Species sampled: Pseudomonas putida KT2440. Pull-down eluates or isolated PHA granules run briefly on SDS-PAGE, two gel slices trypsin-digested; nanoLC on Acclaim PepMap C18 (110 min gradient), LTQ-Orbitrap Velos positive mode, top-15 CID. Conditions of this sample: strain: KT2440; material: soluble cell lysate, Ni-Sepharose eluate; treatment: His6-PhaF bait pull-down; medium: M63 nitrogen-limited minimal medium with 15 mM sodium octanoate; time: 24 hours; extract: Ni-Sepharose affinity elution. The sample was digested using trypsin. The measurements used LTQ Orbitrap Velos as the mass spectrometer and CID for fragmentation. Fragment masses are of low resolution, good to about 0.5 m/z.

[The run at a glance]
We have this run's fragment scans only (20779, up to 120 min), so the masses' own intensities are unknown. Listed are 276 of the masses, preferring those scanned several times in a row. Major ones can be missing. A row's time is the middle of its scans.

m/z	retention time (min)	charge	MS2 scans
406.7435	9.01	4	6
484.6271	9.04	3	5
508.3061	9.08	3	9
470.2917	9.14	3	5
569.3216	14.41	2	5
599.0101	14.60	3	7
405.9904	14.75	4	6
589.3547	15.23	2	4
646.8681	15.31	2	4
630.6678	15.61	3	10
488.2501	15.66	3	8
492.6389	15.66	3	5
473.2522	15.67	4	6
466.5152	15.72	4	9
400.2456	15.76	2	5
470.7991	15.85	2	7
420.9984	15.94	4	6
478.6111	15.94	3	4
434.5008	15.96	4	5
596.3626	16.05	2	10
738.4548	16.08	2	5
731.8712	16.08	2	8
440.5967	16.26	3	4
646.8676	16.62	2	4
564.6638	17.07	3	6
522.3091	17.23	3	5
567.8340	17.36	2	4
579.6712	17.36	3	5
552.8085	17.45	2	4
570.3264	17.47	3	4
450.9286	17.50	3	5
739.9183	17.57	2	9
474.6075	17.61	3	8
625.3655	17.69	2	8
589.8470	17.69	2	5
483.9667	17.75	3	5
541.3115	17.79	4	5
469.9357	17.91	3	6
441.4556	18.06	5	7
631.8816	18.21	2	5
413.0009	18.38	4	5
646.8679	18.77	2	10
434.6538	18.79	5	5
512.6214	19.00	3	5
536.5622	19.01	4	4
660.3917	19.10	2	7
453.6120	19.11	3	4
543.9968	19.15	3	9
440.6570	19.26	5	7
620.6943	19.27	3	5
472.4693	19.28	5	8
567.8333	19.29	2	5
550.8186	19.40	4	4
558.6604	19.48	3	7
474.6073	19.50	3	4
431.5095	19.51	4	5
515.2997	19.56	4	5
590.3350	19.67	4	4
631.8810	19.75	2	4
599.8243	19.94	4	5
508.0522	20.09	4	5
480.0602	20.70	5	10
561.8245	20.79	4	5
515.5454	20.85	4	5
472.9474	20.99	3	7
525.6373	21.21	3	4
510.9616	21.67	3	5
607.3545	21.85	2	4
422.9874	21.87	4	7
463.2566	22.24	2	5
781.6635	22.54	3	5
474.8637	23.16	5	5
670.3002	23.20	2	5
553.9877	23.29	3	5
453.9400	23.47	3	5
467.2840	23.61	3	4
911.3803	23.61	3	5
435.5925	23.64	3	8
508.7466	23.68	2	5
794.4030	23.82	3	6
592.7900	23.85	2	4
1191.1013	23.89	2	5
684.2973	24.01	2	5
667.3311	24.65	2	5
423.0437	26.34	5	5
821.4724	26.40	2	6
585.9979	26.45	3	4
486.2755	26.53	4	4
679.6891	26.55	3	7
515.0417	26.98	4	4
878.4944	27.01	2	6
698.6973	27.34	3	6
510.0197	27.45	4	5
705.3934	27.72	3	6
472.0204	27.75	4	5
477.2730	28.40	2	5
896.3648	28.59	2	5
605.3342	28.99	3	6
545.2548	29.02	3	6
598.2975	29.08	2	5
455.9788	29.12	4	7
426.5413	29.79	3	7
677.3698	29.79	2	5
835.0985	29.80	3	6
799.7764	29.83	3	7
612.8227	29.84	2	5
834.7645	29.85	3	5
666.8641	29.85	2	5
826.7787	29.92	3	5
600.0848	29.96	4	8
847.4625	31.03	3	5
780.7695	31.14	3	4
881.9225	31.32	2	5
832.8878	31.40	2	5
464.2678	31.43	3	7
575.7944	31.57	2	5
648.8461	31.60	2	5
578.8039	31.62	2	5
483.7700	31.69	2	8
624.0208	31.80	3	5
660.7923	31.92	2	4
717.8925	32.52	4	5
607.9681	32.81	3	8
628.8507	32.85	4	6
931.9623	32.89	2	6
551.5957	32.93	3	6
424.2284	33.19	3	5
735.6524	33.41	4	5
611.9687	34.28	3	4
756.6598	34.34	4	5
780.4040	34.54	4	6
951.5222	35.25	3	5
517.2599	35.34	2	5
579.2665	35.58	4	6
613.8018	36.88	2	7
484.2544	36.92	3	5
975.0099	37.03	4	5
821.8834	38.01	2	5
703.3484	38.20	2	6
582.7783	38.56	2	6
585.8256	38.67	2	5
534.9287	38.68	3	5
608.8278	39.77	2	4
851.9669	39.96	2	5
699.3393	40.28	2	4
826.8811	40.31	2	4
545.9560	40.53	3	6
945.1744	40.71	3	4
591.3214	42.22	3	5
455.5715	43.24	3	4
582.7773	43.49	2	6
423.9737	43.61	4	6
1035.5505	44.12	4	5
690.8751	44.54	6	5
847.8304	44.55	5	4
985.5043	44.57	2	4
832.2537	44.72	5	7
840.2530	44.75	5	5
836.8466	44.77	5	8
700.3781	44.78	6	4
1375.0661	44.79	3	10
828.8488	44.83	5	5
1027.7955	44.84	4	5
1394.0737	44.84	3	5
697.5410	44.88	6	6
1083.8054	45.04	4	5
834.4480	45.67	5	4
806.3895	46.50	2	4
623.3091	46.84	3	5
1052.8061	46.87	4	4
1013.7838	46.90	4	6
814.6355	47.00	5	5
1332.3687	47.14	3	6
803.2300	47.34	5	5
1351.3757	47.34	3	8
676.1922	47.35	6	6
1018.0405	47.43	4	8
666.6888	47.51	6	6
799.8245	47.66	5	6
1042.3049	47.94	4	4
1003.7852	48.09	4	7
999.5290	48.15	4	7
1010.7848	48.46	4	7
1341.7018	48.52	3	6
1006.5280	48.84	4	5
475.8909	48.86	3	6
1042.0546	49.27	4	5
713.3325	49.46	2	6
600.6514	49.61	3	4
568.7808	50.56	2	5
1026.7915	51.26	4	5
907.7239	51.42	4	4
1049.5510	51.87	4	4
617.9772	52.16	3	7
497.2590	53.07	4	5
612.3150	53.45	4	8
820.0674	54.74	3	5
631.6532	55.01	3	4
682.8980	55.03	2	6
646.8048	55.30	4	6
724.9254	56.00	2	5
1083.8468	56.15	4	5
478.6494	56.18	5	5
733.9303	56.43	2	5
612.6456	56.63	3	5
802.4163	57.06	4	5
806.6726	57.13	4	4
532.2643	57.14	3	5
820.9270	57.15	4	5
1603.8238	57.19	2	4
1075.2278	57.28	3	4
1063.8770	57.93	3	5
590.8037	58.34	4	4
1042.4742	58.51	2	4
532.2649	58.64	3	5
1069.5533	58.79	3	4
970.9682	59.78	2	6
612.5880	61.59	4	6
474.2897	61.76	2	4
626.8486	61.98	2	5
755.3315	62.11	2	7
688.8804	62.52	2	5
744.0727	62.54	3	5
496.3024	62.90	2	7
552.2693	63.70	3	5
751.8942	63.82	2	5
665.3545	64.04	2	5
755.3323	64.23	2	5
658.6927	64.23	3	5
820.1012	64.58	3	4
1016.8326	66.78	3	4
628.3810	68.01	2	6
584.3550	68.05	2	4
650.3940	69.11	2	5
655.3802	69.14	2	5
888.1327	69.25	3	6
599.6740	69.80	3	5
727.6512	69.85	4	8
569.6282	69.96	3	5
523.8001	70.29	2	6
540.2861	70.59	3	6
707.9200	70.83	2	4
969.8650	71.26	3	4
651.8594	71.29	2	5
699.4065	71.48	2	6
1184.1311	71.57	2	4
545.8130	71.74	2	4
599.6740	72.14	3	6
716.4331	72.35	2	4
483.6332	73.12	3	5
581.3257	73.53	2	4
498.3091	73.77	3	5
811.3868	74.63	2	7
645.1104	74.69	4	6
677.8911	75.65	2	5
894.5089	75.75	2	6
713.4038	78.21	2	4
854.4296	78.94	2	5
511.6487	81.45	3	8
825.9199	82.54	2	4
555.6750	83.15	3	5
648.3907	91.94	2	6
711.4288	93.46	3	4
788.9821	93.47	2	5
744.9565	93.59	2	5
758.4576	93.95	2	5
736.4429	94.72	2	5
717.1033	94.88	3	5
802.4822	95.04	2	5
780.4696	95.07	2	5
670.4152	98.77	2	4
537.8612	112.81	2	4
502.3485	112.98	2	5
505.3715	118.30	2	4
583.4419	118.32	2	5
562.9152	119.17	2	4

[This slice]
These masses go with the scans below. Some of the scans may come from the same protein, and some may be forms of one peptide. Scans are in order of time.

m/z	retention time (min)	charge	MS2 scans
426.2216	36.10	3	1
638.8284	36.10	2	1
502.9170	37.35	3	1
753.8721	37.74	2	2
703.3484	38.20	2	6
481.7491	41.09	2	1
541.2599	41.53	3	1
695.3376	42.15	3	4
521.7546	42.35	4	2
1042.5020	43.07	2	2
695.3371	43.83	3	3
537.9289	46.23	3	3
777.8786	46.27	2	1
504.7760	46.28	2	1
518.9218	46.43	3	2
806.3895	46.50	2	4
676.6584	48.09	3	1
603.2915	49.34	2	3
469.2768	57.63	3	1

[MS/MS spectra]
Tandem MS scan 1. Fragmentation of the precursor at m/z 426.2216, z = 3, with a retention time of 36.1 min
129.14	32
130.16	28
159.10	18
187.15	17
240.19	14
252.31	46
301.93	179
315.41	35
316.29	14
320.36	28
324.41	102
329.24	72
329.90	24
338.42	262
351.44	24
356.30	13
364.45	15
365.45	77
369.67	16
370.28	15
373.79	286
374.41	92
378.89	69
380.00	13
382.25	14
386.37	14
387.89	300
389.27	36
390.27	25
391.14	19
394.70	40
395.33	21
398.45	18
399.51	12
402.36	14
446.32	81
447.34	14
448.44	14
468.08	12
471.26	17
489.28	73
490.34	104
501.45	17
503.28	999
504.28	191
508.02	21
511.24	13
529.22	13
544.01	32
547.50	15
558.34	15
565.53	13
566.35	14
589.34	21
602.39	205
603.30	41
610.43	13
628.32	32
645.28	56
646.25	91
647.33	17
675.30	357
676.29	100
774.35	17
Call: KEGSSWVGGIEK 0.99
Protein: Polyhydroxyalkanoate granule-associated protein GA2 (PP_5007, Q88D21)
Fragment ions:
129.14 y(1)-H2O
252.31 y(5)²⁺
301.93 y(6)²⁺
329.24 b(6)-H2O²⁺
338.42 b(6)²⁺
387.89 b(7)²⁺
389.27 y(3)
394.70 y(7)²⁺
446.32 y(4)
447.34 y(4) M+1
489.28 b(5)
503.28 y(5)
504.28 y(5) M+1
602.39 y(6)
603.30 y(6) M+1
675.30 b(6)
676.29 b(6) M+1

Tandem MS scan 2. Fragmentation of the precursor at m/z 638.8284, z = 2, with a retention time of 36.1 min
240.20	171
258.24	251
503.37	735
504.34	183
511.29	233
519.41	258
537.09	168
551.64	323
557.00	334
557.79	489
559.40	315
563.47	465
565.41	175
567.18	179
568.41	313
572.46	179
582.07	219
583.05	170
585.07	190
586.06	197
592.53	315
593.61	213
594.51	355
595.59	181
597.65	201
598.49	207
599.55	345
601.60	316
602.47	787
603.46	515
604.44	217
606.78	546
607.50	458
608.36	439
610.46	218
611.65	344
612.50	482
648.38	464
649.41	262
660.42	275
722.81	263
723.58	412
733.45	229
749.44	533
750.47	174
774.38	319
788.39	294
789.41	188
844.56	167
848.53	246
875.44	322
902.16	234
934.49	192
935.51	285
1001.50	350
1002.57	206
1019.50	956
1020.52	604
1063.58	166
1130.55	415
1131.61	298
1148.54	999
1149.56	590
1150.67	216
Call: KEGSSWVGGIEK 0.99
Protein: Polyhydroxyalkanoate granule-associated protein GA2 (PP_5007, Q88D21)
Fragment ions:
240.20 b(2)-H2O
258.24 b(2)
503.37 y(5)
504.34 y(5) M+1
602.47 y(6)
774.38 b(7)
788.39 y(7)
789.41 y(7) M+1
875.44 y(8)
1001.50 b(10)
1002.57 b(10) M+1
1019.50 y(10)
1020.52 y(10) M+1
1130.55 b(11)
1131.61 b(11) M+1
1148.54 y(11)
1149.56 y(11) M+1

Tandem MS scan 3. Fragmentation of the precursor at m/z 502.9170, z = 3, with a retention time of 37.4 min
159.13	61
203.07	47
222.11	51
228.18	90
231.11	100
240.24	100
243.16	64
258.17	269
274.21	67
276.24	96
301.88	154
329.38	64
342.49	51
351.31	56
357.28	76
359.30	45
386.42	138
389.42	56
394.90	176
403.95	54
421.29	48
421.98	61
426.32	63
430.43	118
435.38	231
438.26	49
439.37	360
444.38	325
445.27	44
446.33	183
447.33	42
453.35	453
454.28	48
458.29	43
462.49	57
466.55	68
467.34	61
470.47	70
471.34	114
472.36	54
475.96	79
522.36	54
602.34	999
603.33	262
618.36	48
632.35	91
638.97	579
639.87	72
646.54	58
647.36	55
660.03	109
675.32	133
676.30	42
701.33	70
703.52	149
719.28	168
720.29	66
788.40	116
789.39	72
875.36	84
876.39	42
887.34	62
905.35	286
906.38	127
Compared with scan 1, the neutral mass is about 230.09 Da heavier. Recurring here: scan 1's y(4), y(6), y(6)²⁺ and y(7)²⁺. Moved by the same mass, divided by the ion's charge: scan 1's b(5) to 719.28 (b(7) here), b(6) to 905.35 (b(8) here), b(6)²⁺ to 453.35 (b(8)²⁺ here).
Call: TEKEGSSWVGGIEK 0.99
Protein: Polyhydroxyalkanoate granule-associated protein GA2 (PP_5007, Q88D21)
Fragment ions:
159.13 Imm-W
203.07 a(2)
231.11 b(2)
258.17 y(2)-H2O
276.24 y(2)
301.88 y(6)²⁺
359.30 b(3)
394.90 y(7)²⁺
438.26 y(8)²⁺
444.38 b(8)-H2O²⁺
446.33 y(4)
447.33 y(4) M+1
453.35 b(8)²⁺
602.34 y(6)
603.33 y(6) M+1
632.35 b(6)
638.97 y(12)²⁺
701.33 b(7)-H2O
703.52 y(13)²⁺
719.28 b(7)
720.29 b(7) M+1
788.40 y(7)
789.39 y(7) M+1
875.36 y(8)
876.39 y(8) M+1
887.34 b(8)-H2O
905.35 b(8)
906.38 b(8) M+1

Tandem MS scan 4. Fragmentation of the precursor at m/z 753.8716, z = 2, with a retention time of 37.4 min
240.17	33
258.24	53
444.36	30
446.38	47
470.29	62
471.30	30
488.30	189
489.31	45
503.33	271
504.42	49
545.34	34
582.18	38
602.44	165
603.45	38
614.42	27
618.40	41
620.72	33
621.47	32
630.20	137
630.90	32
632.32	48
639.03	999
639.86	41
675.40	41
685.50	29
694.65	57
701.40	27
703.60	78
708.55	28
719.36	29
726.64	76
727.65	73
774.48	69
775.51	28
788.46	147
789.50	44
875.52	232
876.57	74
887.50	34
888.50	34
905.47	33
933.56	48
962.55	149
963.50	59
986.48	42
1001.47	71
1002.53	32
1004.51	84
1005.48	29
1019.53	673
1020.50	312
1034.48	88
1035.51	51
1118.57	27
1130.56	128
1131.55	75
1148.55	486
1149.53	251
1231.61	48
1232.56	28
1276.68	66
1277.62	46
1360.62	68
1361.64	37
The same neutral mass as scan 3, in a different charge state and at about the same time. The peaks in common include that scan's b(6), b(7), b(8), y(4), y(6), y(7), y(8) and y(12)²⁺.
Call: TEKEGSSWVGGIEK 0.99
Protein: Polyhydroxyalkanoate granule-associated protein GA2 (PP_5007, Q88D21)
Fragment ions:
258.24 y(2)-H2O
446.38 y(4)
470.29 b(4)-H2O
488.30 b(4)
489.31 b(4) M+1
503.33 y(5)
504.42 y(5) M+1
545.34 b(5)
602.44 y(6)
603.45 y(6) M+1
614.42 b(6)-H2O
632.32 b(6)
639.03 y(12)²⁺
701.40 b(7)-H2O
719.36 b(7)
788.46 y(7)
789.50 y(7) M+1
875.52 y(8)
876.57 y(8) M+1
887.50 b(8)-H2O
888.50 b(8)-NH3
905.47 b(8)
962.55 y(9)
963.50 y(9) M+1
986.48 b(9)-H2O
1001.47 y(10)-H2O
1004.51 b(9)
1005.48 b(9) M+1
1019.53 y(10)
1020.50 y(10) M+1
1118.57 b(11)
1130.56 y(11)-H2O
1148.55 y(11)
1149.53 y(11) M+1
1231.61 b(12)
1232.56 b(12) M+1
1276.68 y(12)
1277.62 y(12) M+1
1360.62 b(13)
1361.64 b(13) M+1

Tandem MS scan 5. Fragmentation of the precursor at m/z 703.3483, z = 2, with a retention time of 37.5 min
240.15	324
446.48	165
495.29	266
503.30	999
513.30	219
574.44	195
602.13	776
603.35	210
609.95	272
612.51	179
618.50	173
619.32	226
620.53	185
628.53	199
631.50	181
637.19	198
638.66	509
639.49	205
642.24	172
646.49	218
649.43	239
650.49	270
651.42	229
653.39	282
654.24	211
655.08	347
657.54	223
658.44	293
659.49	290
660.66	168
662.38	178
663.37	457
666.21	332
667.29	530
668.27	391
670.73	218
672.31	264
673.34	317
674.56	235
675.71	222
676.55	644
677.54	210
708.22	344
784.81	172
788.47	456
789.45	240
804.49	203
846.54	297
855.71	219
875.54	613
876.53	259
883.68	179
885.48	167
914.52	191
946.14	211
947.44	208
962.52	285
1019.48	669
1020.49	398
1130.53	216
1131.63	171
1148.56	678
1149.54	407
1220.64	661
Relative to scan 4, the neutral mass is about 101.05 Da lighter. Recurring here: that scan's y(5), y(7), y(8), y(9), y(10) and y(11). Moved by the same mass: that scan's b(8) to 804.49 (b(7) here), b(12) to 1130.53 (b(11) here).
Call: EKEGSSWVGGIEK 0.99
Protein: Polyhydroxyalkanoate granule-associated protein GA2 (PP_5007, Q88D21)
Fragment ions:
240.15 b(2)-H2O
503.30 y(5)
513.30 b(5)-H2O
788.47 y(7)
789.45 y(7) M+1
804.49 b(7)
875.54 y(8)
876.53 y(8) M+1
885.48 b(8)-H2O
962.52 y(9)
1019.48 y(10)
1020.49 y(10) M+1
1130.53 b(11)
1131.63 b(11) M+1
1148.56 y(11)
1149.54 y(11) M+1

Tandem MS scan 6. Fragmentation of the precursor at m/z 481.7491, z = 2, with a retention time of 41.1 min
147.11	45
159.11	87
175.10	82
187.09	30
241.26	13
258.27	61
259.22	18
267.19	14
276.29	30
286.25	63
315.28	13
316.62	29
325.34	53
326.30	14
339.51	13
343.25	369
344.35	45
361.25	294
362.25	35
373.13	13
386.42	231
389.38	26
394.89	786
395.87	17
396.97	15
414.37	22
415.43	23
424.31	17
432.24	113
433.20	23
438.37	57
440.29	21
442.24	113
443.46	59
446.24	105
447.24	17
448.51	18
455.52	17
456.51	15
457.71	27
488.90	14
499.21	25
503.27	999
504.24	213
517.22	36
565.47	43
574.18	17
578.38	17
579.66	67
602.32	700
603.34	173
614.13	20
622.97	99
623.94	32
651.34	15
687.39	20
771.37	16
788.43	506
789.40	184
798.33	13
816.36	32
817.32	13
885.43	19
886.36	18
Compared with scan 2, this peptide measures about 314.16 Da lighter. Shared peaks include that scan's y(5), y(6) and y(7). Shifted by that mass: scan 2's b(10) to 687.39 (b(7) here), b(11) to 816.36 (b(8) here).
Call: SSWVGGIEK 0.99
Protein: Polyhydroxyalkanoate granule-associated protein GA2 (PP_5007, Q88D21)
Fragment ions:
159.11 Imm-W
175.10 b(2)
276.29 y(2)
343.25 b(3)-H2O
361.25 b(3)
362.25 b(3) M+1
389.38 y(3)
394.89 y(7)²⁺
432.24 a(4)
438.37 y(8)²⁺
442.24 b(4)-H2O
446.24 y(4)
447.24 y(4) M+1
499.21 b(5)-H2O
503.27 y(5)
504.24 y(5) M+1
517.22 b(5)
602.32 y(6)
603.34 y(6) M+1
687.39 b(7)
788.43 y(7)
789.40 y(7) M+1
816.36 b(8)
817.32 b(8) M+1

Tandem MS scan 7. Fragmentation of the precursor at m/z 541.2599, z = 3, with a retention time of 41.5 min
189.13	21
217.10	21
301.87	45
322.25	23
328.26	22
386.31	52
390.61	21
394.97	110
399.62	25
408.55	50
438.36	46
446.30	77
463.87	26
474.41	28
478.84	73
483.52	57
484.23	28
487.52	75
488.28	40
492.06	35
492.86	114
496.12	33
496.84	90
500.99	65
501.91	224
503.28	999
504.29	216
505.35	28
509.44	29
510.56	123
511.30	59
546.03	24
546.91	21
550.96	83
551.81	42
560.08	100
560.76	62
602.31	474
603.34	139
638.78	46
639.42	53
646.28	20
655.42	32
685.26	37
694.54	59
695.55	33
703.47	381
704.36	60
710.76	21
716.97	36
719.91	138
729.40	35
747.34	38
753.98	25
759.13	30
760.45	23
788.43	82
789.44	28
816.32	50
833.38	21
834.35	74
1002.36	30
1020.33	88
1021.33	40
Compared with scan 3, this peptide measures about 115.03 Da heavier. The peaks in common include that scan's y(4), y(6), y(7), y(7)²⁺, y(8)²⁺ and y(13)²⁺. Moved by the same mass: that scan's b(6) to 747.34 (b(7) here), b(7) to 834.35 (b(8) here), b(8) to 1020.33 (b(9) here).
Call: N[Deamidated]TEKEGSSWVGGIEK 0.98
Protein: Polyhydroxyalkanoate granule-associated protein GA2 (PP_5007, Q88D21)
Fragment ions:
189.13 a(2)
217.10 b(2)
394.97 y(7)²⁺
438.36 y(8)²⁺
446.30 y(4)
501.91 b(9)-H2O²⁺ or y(10)-NH3²⁺
503.28 y(5)
504.29 y(5) M+1
510.56 y(10)²⁺ or b(9)²⁺
560.08 b(10)²⁺
602.31 y(6)
703.47 y(13)²⁺
747.34 b(7)
753.98 y(14)²⁺
788.43 y(7)
789.44 y(7) M+1
816.32 b(8)-H2O
834.35 b(8)
1020.33 b(9)
1021.33 b(9) M+1

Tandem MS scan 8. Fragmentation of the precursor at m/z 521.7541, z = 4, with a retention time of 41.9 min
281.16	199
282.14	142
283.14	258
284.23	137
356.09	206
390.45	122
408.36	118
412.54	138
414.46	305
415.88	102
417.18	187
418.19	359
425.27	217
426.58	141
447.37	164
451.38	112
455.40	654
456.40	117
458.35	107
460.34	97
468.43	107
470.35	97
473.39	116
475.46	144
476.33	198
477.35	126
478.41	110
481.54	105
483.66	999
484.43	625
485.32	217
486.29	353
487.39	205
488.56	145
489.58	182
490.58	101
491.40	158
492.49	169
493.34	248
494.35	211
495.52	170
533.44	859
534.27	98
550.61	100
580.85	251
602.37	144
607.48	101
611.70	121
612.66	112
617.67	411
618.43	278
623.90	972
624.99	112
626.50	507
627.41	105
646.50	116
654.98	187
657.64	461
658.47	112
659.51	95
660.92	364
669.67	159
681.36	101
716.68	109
Call: NTEKEGSSWVGGIE[Carbamidomethyl]KYSR 0.40; NTEKEGSSWVGGIEK[Carbamidomethyl]YSR 0.30
The site of the modification is ambiguous.
Protein: Polyhydroxyalkanoate granule-associated protein GA2 (PP_5007, Q88D21), if the peptide is right
Fragment ions, taking the likeliest candidate:
418.19 y(10)³⁺
425.27 y(3)
533.44 y(9)²⁺
602.37 b(5)
623.90 y(16)³⁺
626.50 y(10)²⁺
657.64 y(17)³⁺

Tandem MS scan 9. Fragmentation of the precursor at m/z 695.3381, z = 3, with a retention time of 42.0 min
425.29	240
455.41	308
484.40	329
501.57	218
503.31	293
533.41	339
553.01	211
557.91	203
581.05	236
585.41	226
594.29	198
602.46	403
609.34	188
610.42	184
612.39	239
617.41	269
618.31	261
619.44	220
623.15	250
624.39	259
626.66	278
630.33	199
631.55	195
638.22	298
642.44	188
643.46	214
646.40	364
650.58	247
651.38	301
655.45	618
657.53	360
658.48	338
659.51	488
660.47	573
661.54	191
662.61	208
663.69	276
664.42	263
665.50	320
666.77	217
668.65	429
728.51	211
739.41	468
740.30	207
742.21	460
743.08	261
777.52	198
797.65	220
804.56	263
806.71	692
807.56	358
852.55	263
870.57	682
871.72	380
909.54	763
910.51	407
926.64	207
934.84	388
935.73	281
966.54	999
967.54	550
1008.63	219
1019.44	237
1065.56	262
Call: NTEKEGSSWVGGIEK[Carbamidomethyl]YSR 0.45; NTEKEGSSWVGGIE[Carbamidomethyl]KYSR 0.25
The site of the modification is ambiguous.
Protein: Polyhydroxyalkanoate granule-associated protein GA2 (PP_5007, Q88D21), if the peptide is right
Fragment ions, taking the likeliest candidate:
425.29 y(3)
533.41 y(9)²⁺
610.42 y(4)
626.66 y(10)²⁺
657.53 y(17)³⁺
664.42 b(13)-H2O²⁺
739.41 y(5)
740.30 y(5) M+1
742.21 y(13)²⁺
806.71 y(14)²⁺
852.55 y(6)
870.57 y(15)²⁺
909.54 y(7)
910.51 y(7) M+1
934.84 y(16)²⁺
966.54 y(8)
967.54 y(8) M+1
1019.44 b(9)
1065.56 y(9)

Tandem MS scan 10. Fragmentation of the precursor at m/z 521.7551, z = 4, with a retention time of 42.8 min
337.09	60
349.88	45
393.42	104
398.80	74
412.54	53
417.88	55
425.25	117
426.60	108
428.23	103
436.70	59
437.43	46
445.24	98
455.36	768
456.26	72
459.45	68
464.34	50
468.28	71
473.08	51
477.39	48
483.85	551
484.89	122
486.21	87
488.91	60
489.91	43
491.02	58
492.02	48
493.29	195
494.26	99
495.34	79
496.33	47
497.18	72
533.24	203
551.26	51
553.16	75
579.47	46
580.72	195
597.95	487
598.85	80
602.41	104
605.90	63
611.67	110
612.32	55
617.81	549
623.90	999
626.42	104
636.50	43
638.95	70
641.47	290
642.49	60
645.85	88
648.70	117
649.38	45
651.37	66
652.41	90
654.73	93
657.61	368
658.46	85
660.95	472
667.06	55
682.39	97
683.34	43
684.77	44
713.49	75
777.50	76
Call: unknown

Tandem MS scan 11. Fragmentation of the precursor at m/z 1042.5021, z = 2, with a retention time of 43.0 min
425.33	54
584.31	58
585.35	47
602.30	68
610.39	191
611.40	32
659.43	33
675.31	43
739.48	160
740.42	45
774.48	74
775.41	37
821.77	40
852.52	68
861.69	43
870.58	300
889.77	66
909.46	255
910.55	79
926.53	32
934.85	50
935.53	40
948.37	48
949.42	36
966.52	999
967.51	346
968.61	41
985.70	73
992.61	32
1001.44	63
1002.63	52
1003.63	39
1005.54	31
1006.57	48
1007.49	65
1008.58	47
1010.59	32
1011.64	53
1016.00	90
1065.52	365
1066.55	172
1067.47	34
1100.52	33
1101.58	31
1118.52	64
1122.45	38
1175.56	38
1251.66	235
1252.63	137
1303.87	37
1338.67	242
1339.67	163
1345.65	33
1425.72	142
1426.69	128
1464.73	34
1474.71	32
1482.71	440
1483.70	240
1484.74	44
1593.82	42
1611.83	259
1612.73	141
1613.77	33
Call: NTEKEGSSWVGGIEK[Carbamidomethyl]YSR 0.85
Protein: Polyhydroxyalkanoate granule-associated protein GA2 (PP_5007, Q88D21)
Fragment ions:
425.33 y(3)
584.31 b(5)-H2O
602.30 b(5)
610.39 y(4)
611.40 y(4) M+1
659.43 b(6)
739.48 y(5)
740.42 y(5) M+1
852.52 y(6)
870.58 y(15)²⁺
909.46 y(7)
910.55 y(7) M+1
966.52 y(8)
967.51 y(8) M+1
985.70 y(17)²⁺
1001.44 b(9)-H2O
1065.52 y(9)
1066.55 y(9) M+1
1100.52 b(10)-H2O
1118.52 b(10)
1175.56 b(11)
1251.66 y(10)
1252.63 y(10) M+1
1338.67 y(11)
1339.67 y(11) M+1
1345.65 b(13)
1425.72 y(12)
1426.69 y(12) M+1
1464.73 y(13)-H2O
1474.71 b(14)
1482.71 y(13)
1483.70 y(13) M+1
1593.82 y(14)-H2O
1611.83 y(14)
1612.73 y(14) M+1

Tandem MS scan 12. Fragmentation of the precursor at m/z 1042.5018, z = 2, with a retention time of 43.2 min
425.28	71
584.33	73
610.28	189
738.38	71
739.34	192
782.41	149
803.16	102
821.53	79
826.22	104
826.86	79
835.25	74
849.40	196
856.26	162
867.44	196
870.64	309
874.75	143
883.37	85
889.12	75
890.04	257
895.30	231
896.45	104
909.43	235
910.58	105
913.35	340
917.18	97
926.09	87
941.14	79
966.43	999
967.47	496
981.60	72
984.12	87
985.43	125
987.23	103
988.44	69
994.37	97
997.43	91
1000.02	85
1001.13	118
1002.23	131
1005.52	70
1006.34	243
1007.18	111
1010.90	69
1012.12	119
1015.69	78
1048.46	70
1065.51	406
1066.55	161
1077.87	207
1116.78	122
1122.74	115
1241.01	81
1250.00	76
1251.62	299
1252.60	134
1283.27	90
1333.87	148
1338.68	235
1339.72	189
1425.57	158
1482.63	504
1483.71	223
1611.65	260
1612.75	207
Same precursor as scan 11 and at about the same time. The peaks in common include that scan's y(9), y(10), y(11), y(12), y(13), y(14), y(15)²⁺ and y(17)²⁺.
Call: NTEKEGSSWVGGIEK[Carbamidomethyl]YSR 0.65; NTEKEGSSWVGGIE[Carbamidomethyl]KYSR 0.10
The site of the modification is ambiguous.
Protein: Polyhydroxyalkanoate granule-associated protein GA2 (PP_5007, Q88D21), if the peptide is right
Fragment ions, taking the likeliest candidate:
425.28 y(3)
584.33 b(5)-H2O
610.28 y(4)
739.34 y(5)
835.25 y(6)-NH3
870.64 y(15)²⁺
909.43 y(7)
910.58 y(7) M+1
926.09 y(16)-H2O²⁺
966.43 y(8)
967.47 y(8) M+1
985.43 y(17)²⁺
1048.46 y(9)-NH3
1065.51 y(9)
1066.55 y(9) M+1
1251.62 y(10)
1252.60 y(10) M+1
1338.68 y(11)
1339.72 y(11) M+1
1425.57 y(12)
1482.63 y(13)
1483.71 y(13) M+1
1611.65 y(14)
1612.75 y(14) M+1

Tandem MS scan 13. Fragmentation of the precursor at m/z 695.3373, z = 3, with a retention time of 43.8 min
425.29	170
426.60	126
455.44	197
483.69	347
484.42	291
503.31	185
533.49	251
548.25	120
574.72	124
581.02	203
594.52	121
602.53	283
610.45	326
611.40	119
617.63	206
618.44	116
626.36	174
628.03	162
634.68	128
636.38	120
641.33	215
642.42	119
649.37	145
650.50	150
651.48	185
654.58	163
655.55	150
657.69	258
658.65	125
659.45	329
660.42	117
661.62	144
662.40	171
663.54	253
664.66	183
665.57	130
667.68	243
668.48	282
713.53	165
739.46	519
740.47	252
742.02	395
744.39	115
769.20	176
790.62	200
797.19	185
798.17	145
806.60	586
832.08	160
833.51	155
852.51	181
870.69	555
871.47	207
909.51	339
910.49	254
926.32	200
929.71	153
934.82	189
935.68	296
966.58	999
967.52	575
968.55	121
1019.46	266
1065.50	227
The same neutral mass as scan 11, in a different charge state. The peaks in common include scan 11's y(3), y(4), y(5), y(6), y(7), y(8), y(9) and y(15)²⁺.
Call: NTEKEGSSWVGGIEK[Carbamidomethyl]YSR 0.70; NTEKEGSSWVGGIE[Carbamidomethyl]KYSR 0.15
The site of the modification is ambiguous.
Protein: Polyhydroxyalkanoate granule-associated protein GA2 (PP_5007, Q88D21)
Fragment ions, taking the likeliest candidate:
425.29 y(3)
533.49 y(9)²⁺
610.45 y(4)
611.40 y(4) M+1
626.36 y(10)²⁺
641.33 b(6)-H2O
642.42 b(6)-H2O M+1
659.45 b(6)
660.42 b(6) M+1
713.53 y(12)²⁺
739.46 y(5)
740.47 y(5) M+1
742.02 y(13)²⁺
806.60 y(14)²⁺
833.51 b(8)
852.51 y(6)
870.69 y(15)²⁺
909.51 y(7)
910.49 y(7) M+1
966.58 y(8)
967.52 y(8) M+1
1019.46 b(9)
1065.50 y(9)

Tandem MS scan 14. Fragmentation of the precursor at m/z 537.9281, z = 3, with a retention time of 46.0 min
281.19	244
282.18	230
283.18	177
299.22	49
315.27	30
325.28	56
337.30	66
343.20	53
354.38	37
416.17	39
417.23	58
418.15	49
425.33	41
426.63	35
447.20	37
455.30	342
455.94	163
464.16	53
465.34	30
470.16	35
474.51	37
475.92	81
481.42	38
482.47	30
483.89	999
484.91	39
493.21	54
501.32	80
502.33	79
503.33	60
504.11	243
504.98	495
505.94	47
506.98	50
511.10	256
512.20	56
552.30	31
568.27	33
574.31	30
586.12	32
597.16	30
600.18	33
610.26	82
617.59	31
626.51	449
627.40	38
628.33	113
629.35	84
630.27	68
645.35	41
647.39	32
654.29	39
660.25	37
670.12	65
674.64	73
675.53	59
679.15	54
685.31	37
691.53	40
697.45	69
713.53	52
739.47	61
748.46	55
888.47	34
Relative to scan 11, the neutral mass is about 472.23 Da lighter. Shared peaks include scan 11's y(3), y(4) and y(5).
Call: EGSSWVGGIEK[Carbamidomethyl]YSR 0.55; EGSSWVGGIE[Carbamidomethyl]KYSR 0.10
The site of the modification is ambiguous.
Protein: Polyhydroxyalkanoate granule-associated protein GA2 (PP_5007, Q88D21), if the peptide is right
Fragment ions, taking the likeliest candidate:
425.33 y(3)
455.30 y(7)²⁺
475.92 y(12)³⁺
483.89 y(8)²⁺
610.26 y(4)
626.51 y(10)²⁺
628.33 b(6)-H2O
739.47 y(5)

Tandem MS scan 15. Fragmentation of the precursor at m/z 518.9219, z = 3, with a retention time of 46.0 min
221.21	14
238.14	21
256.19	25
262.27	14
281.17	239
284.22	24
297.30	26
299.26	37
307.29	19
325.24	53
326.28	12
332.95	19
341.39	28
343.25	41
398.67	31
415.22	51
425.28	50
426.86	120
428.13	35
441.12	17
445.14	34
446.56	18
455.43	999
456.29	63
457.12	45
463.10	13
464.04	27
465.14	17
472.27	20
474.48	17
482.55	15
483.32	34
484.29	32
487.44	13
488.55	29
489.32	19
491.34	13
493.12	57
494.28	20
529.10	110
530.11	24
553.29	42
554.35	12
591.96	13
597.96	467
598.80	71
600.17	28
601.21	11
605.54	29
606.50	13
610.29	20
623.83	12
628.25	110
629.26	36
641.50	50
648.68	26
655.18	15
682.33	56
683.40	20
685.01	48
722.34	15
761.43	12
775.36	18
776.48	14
Call: EGSSWVGGIEKYSR 0.99
Protein: Polyhydroxyalkanoate granule-associated protein GA2 (PP_5007, Q88D21)
Fragment ions:
425.28 y(3)
426.86 y(7)²⁺
455.43 y(8)²⁺
529.10 b(5)-H2O
530.11 b(5)-H2O M+1
553.29 y(4)
554.35 y(4) M+1
597.96 y(10)²⁺
628.25 b(6)-H2O
629.26 b(6)-H2O M+1
641.50 y(11)²⁺
682.33 y(5)
683.40 y(5) M+1
685.01 y(12)²⁺

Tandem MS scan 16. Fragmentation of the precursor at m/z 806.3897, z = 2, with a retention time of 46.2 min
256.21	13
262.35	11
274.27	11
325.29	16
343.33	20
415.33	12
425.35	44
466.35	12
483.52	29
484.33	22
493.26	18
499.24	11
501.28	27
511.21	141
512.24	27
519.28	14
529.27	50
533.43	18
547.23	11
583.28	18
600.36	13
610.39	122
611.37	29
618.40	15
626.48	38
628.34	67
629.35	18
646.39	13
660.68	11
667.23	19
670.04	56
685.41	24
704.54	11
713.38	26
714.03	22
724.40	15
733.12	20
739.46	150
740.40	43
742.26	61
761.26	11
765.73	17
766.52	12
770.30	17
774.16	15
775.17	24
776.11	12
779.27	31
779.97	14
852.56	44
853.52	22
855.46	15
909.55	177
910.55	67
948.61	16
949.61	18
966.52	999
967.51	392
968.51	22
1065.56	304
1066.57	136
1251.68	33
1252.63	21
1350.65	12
Relative to scan 15, this peptide measures about 57.02 Da heavier. The peaks in common include scan 15's y(3). Moved by the same mass, divided by the ion's charge: scan 15's y(4) to 610.39, y(5) to 739.46, y(10)²⁺ to 626.48, y(11)²⁺ to 670.04, y(12)²⁺ to 713.38.
Call: EGSSWVGGIEK[Carbamidomethyl]YSR 0.80; EGSSWVGGIE[Carbamidomethyl]KYSR 0.10
The site of the modification is ambiguous.
Protein: Polyhydroxyalkanoate granule-associated protein GA2 (PP_5007, Q88D21)
Fragment ions, taking the likeliest candidate:
343.33 b(4)-H2O
425.35 y(3)
529.27 b(5)-H2O
610.39 y(4)
611.37 y(4) M+1
626.48 y(10)²⁺
628.34 b(6)-H2O
629.35 b(6)-H2O M+1
670.04 y(11)²⁺
685.41 b(7)-H2O
713.38 y(12)²⁺
739.46 y(5)
740.40 y(5) M+1
852.56 y(6)
853.52 y(6) M+1
909.55 y(7)
910.55 y(7) M+1
966.52 y(8)
967.51 y(8) M+1
1065.56 y(9)
1066.57 y(9) M+1
1251.68 y(10)
1252.63 y(10) M+1
1350.65 b(12)

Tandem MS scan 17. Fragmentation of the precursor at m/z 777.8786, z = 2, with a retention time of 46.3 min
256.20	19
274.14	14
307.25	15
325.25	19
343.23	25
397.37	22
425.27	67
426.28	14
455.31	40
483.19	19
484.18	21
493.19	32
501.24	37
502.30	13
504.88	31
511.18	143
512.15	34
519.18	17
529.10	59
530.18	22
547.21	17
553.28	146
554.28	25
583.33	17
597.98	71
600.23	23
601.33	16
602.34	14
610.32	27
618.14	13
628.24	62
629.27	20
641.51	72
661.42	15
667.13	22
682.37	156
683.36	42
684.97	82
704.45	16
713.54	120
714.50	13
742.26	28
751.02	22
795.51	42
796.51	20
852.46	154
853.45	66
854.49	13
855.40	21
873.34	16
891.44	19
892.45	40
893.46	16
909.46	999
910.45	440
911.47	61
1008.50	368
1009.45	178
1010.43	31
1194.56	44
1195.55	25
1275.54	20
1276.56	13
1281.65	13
The same neutral mass as scan 15, in a different charge state and at about the same time. Shared peaks include that scan's y(3), y(4), y(5), y(8)²⁺, y(10)²⁺, y(11)²⁺ and y(12)²⁺.
Call: EGSSWVGGIEKYSR 0.99
Protein: Polyhydroxyalkanoate granule-associated protein GA2 (PP_5007, Q88D21)
Fragment ions:
343.23 b(4)-H2O
425.27 y(3)
426.28 y(3) M+1
455.31 y(8)²⁺
504.88 y(9)²⁺
529.10 b(5)-H2O
553.28 y(4)
554.28 y(4) M+1
597.98 y(10)²⁺
628.24 b(6)-H2O
641.51 y(11)²⁺
682.37 y(5)
683.36 y(5) M+1
684.97 y(12)²⁺
713.54 y(13)²⁺
742.26 b(8)-H2O
795.51 y(6)
796.51 y(6) M+1
852.46 y(7)
853.45 y(7) M+1
855.40 b(9)-H2O
892.45 y(8)-NH3
893.46 y(8)-NH3 M+1
909.46 y(8)
910.45 y(8) M+1
1008.50 y(9)
1009.45 y(9) M+1
1194.56 y(10)
1195.55 y(10) M+1

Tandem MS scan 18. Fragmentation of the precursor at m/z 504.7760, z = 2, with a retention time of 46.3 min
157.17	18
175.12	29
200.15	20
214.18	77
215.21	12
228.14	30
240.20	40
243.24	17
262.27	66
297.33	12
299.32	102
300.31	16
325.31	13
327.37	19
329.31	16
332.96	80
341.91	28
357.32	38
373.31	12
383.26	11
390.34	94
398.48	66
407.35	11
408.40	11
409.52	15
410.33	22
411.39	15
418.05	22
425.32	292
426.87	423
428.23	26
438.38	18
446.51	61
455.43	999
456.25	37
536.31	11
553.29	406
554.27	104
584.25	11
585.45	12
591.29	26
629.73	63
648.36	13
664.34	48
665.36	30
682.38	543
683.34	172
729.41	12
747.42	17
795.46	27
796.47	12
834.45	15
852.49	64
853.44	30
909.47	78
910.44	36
Against scan 17, the neutral mass is about 546.21 Da lighter. The peaks in common include scan 17's y(3), y(4), y(5), y(6), y(7), y(8) and y(8)²⁺.
Call: VGGIEKYSR 0.99
Protein: Polyhydroxyalkanoate granule-associated protein GA2 (PP_5007, Q88D21)
Fragment ions:
175.12 y(1)
214.18 b(3)
262.27 y(2)
299.32 a(4)
332.96 y(5)-H2O²⁺
341.91 y(5)²⁺
398.48 y(6)²⁺
425.32 y(3)
426.87 y(7)²⁺
428.23 a(5)
455.43 y(8)²⁺
456.25 b(5)
553.29 y(4)
554.27 y(4) M+1
664.34 y(5)-H2O
682.38 y(5)
683.34 y(5) M+1
795.46 y(6)
796.47 y(6) M+1
852.49 y(7)
853.44 y(7) M+1
909.47 y(8)
910.44 y(8) M+1

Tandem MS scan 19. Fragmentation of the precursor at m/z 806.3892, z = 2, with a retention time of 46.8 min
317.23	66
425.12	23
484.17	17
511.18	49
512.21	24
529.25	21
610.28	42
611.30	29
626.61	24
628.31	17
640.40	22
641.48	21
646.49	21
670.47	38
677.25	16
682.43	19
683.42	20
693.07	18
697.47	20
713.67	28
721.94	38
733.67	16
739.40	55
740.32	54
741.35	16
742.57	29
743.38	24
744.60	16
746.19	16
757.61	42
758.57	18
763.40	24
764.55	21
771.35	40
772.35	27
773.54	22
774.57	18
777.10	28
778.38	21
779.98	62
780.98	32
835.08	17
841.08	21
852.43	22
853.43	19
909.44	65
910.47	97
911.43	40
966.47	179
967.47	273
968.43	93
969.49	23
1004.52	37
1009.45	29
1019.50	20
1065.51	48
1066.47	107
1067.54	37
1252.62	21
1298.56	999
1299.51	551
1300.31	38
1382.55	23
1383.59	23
Call: EGSSWVGGIEK[Carbamidomethyl]YSR 0.35
Protein: Polyhydroxyalkanoate granule-associated protein GA2 (PP_5007, Q88D21), if the peptide is right
Fragment ions:
425.12 y(3)
529.25 b(5)-H2O
610.28 y(4)
739.40 y(5)
852.43 y(6)
909.44 y(7)
966.47 y(8)
1065.51 y(9)

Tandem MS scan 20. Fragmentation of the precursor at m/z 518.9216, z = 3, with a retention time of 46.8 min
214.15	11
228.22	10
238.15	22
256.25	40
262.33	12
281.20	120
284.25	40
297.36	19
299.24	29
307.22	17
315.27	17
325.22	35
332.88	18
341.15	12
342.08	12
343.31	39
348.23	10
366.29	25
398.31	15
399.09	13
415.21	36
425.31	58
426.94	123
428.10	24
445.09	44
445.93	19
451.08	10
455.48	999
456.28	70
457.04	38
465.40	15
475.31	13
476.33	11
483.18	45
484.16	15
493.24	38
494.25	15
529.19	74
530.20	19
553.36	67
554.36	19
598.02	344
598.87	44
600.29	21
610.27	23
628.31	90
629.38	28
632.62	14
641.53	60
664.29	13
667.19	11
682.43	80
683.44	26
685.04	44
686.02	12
The same neutral mass as scan 17, at another charge. The peaks in common include scan 17's y(3), y(4), y(5), y(8)²⁺, y(10)²⁺, y(11)²⁺ and y(12)²⁺.
Call: EGSSWVGGIEKYSR 0.99
Protein: Polyhydroxyalkanoate granule-associated protein GA2 (PP_5007, Q88D21)
Fragment ions:
256.25 b(3)-H2O
425.31 y(3)
426.94 y(7)²⁺
455.48 y(8)²⁺
553.36 y(4)
554.36 y(4) M+1
598.02 y(10)²⁺
628.31 b(6)-H2O
629.38 b(6)-H2O M+1
641.53 y(11)²⁺
682.43 y(5)
683.44 y(5) M+1
685.04 y(12)²⁺

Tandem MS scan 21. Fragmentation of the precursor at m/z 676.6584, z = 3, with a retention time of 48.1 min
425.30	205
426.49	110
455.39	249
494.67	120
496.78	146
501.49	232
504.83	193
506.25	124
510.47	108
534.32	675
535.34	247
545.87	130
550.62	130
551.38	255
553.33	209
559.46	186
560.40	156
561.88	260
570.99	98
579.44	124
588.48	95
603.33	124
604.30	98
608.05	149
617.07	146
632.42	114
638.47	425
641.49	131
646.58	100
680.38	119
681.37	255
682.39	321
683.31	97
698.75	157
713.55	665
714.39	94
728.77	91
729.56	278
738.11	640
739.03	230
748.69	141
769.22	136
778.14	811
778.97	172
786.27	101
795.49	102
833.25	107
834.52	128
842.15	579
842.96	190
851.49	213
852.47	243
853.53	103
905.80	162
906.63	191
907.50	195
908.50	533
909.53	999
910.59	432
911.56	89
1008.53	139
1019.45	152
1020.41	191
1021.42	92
Compared with scan 11, this peptide measures about 56.04 Da lighter. Shared peaks include that scan's y(3). Moved by the same mass, divided by the ion's charge: scan 11's b(6) to 603.33 (b(5) here), y(15)²⁺ to 842.15.
Call: N[Deamidated]TEKEGSSWVGGIEKYSR 0.95
Protein: Polyhydroxyalkanoate granule-associated protein GA2 (PP_5007, Q88D21)
Fragment ions:
425.30 y(3)
504.83 y(9)²⁺
553.33 y(4)
603.33 b(5)
638.47 y(17)³⁺
641.49 y(11)²⁺
682.39 y(5)
683.31 y(5) M+1
713.55 y(13)²⁺
778.14 y(14)²⁺
795.49 y(6)
834.52 y(7)-H2O or b(8)
842.15 y(15)²⁺
852.47 y(7)
853.53 y(7) M+1
906.63 y(16)²⁺
909.53 y(8)
910.59 y(8) M+1
1008.53 y(9)
1020.41 b(9)
1021.42 b(9) M+1

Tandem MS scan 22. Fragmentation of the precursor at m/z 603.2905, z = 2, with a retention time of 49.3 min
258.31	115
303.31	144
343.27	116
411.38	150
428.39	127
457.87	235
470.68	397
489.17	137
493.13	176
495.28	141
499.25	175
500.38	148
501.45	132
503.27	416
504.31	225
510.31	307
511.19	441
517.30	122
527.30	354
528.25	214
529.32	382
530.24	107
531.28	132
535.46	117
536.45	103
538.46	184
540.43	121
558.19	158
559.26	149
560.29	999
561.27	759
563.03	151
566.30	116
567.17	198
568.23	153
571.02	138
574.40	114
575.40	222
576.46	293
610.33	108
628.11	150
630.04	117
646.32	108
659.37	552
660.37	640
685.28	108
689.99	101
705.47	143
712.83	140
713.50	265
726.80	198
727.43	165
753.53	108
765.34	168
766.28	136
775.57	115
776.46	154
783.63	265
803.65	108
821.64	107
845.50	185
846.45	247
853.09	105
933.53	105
Against scan 17, this peptide measures about 349.18 Da lighter. Shifted by that mass, divided by the ion's charge: scan 17's y(7) to 503.27 (y(4) here), y(8) to 560.29 (y(5) here), y(9) to 659.37 (y(6) here), y(10) to 845.50 (y(7) here), y(12)²⁺ to 510.31 (y(9)²⁺ here).
Call: EGSSWVGGIE[Carbamidomethyl]K 0.50; EGSSWVGGIEK[Carbamidomethyl] 0.10
The site of the modification is ambiguous.
Protein: Polyhydroxyalkanoate granule-associated protein GA2 (PP_5007, Q88D21), if the peptide is right
Fragment ions, taking the likeliest candidate:
343.27 b(4)-H2O
503.27 y(4)
510.31 y(9)²⁺
560.29 y(5)
646.32 b(6)
659.37 y(6)
685.28 b(7)-H2O
845.50 y(7)

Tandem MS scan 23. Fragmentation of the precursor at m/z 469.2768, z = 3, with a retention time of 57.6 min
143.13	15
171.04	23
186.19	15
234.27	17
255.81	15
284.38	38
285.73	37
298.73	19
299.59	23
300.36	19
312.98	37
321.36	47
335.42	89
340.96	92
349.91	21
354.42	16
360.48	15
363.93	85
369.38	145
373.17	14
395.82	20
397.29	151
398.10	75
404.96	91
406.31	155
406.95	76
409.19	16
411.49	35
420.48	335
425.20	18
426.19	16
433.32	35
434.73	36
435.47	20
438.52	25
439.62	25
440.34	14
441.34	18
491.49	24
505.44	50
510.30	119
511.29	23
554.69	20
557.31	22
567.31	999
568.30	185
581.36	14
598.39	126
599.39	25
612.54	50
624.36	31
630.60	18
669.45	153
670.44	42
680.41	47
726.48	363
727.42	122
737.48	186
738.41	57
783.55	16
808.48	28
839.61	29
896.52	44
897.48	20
Call: K[Carbamidomethyl]IWLAGLGIYSK 0.45; [Carbamidomethyl]-KIWLAGLGIYSK 0.40
The site of the modification is ambiguous.
Protein: Polyhydroxyalkanoate granule-associated protein GA2 (PP_5007, Q88D21)
Fragment ions, taking the likeliest candidate:
335.42 b(5)²⁺
340.96 y(6)²⁺
363.93 b(6)²⁺
369.38 y(7)²⁺
397.29 y(3)
404.96 y(8)²⁺
420.48 b(7)²⁺
505.44 b(9)²⁺
510.30 y(4)
511.29 y(4) M+1
567.31 y(5)
568.30 y(5) M+1
598.39 b(4)
599.39 b(4) M+1
669.45 b(5)
670.44 b(5) M+1
680.41 y(6)
726.48 b(6)
727.42 b(6) M+1
737.48 y(7)
738.41 y(7) M+1
808.48 y(8)
839.61 b(7)
896.52 b(8)
897.48 b(8) M+1

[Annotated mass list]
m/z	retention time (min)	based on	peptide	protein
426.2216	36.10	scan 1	KEGSSWVGGIEK	Polyhydroxyalkanoate granule-associated protein GA2 (Q88D21)
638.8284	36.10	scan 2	KEGSSWVGGIEK	Polyhydroxyalkanoate granule-associated protein GA2 (Q88D21)
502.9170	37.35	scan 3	TEKEGSSWVGGIEK	Polyhydroxyalkanoate granule-associated protein GA2 (Q88D21)
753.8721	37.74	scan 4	TEKEGSSWVGGIEK	Polyhydroxyalkanoate granule-associated protein GA2 (Q88D21)
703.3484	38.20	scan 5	EKEGSSWVGGIEK	Polyhydroxyalkanoate granule-associated protein GA2 (Q88D21)
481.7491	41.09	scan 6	SSWVGGIEK	Polyhydroxyalkanoate granule-associated protein GA2 (Q88D21)
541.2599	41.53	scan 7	N[Deamidated]TEKEGSSWVGGIEK	Polyhydroxyalkanoate granule-associated protein GA2 (Q88D21)
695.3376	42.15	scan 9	NTEKEGSSWVGGIEK[Carbamidomethyl]YSR (only a guess)	Polyhydroxyalkanoate granule-associated protein GA2 (Q88D21), if the peptide is right
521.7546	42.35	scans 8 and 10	NTEKEGSSWVGGIE[Carbamidomethyl]KYSR (only a guess)	Polyhydroxyalkanoate granule-associated protein GA2 (Q88D21), if the peptide is right
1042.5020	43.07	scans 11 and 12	NTEKEGSSWVGGIEK[Carbamidomethyl]YSR	Polyhydroxyalkanoate granule-associated protein GA2 (Q88D21)
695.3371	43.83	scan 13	NTEKEGSSWVGGIEK[Carbamidomethyl]YSR (site uncertain)	Polyhydroxyalkanoate granule-associated protein GA2 (Q88D21)
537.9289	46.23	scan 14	EGSSWVGGIEK[Carbamidomethyl]YSR (uncertain)	Polyhydroxyalkanoate granule-associated protein GA2 (Q88D21), if the peptide is right
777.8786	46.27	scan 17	EGSSWVGGIEKYSR	Polyhydroxyalkanoate granule-associated protein GA2 (Q88D21)
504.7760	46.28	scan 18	VGGIEKYSR	Polyhydroxyalkanoate granule-associated protein GA2 (Q88D21)
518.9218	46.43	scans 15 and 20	EGSSWVGGIEKYSR	Polyhydroxyalkanoate granule-associated protein GA2 (Q88D21)
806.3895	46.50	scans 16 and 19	EGSSWVGGIEK[Carbamidomethyl]YSR (site uncertain)	Polyhydroxyalkanoate granule-associated protein GA2 (Q88D21)
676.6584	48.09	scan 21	N[Deamidated]TEKEGSSWVGGIEKYSR	Polyhydroxyalkanoate granule-associated protein GA2 (Q88D21)
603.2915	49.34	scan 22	EGSSWVGGIE[Carbamidomethyl]K (uncertain)	Polyhydroxyalkanoate granule-associated protein GA2 (Q88D21), if the peptide is right
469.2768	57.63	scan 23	K[Carbamidomethyl]IWLAGLGIYSK (site uncertain)	Polyhydroxyalkanoate granule-associated protein GA2 (Q88D21)

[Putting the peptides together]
- Scans 1, 2, 3, 4, 5, 6, 7, 11, 13, 15, 16, 17, 18, 20, 21 and 23: 9 peptides of Polyhydroxyalkanoate granule-associated protein GA2 (PP_5007, Q88D21). These scans cover residues 6-35 of its 261 residues. Scans 8, 9, 12, 14, 19 and 22 may belong here too.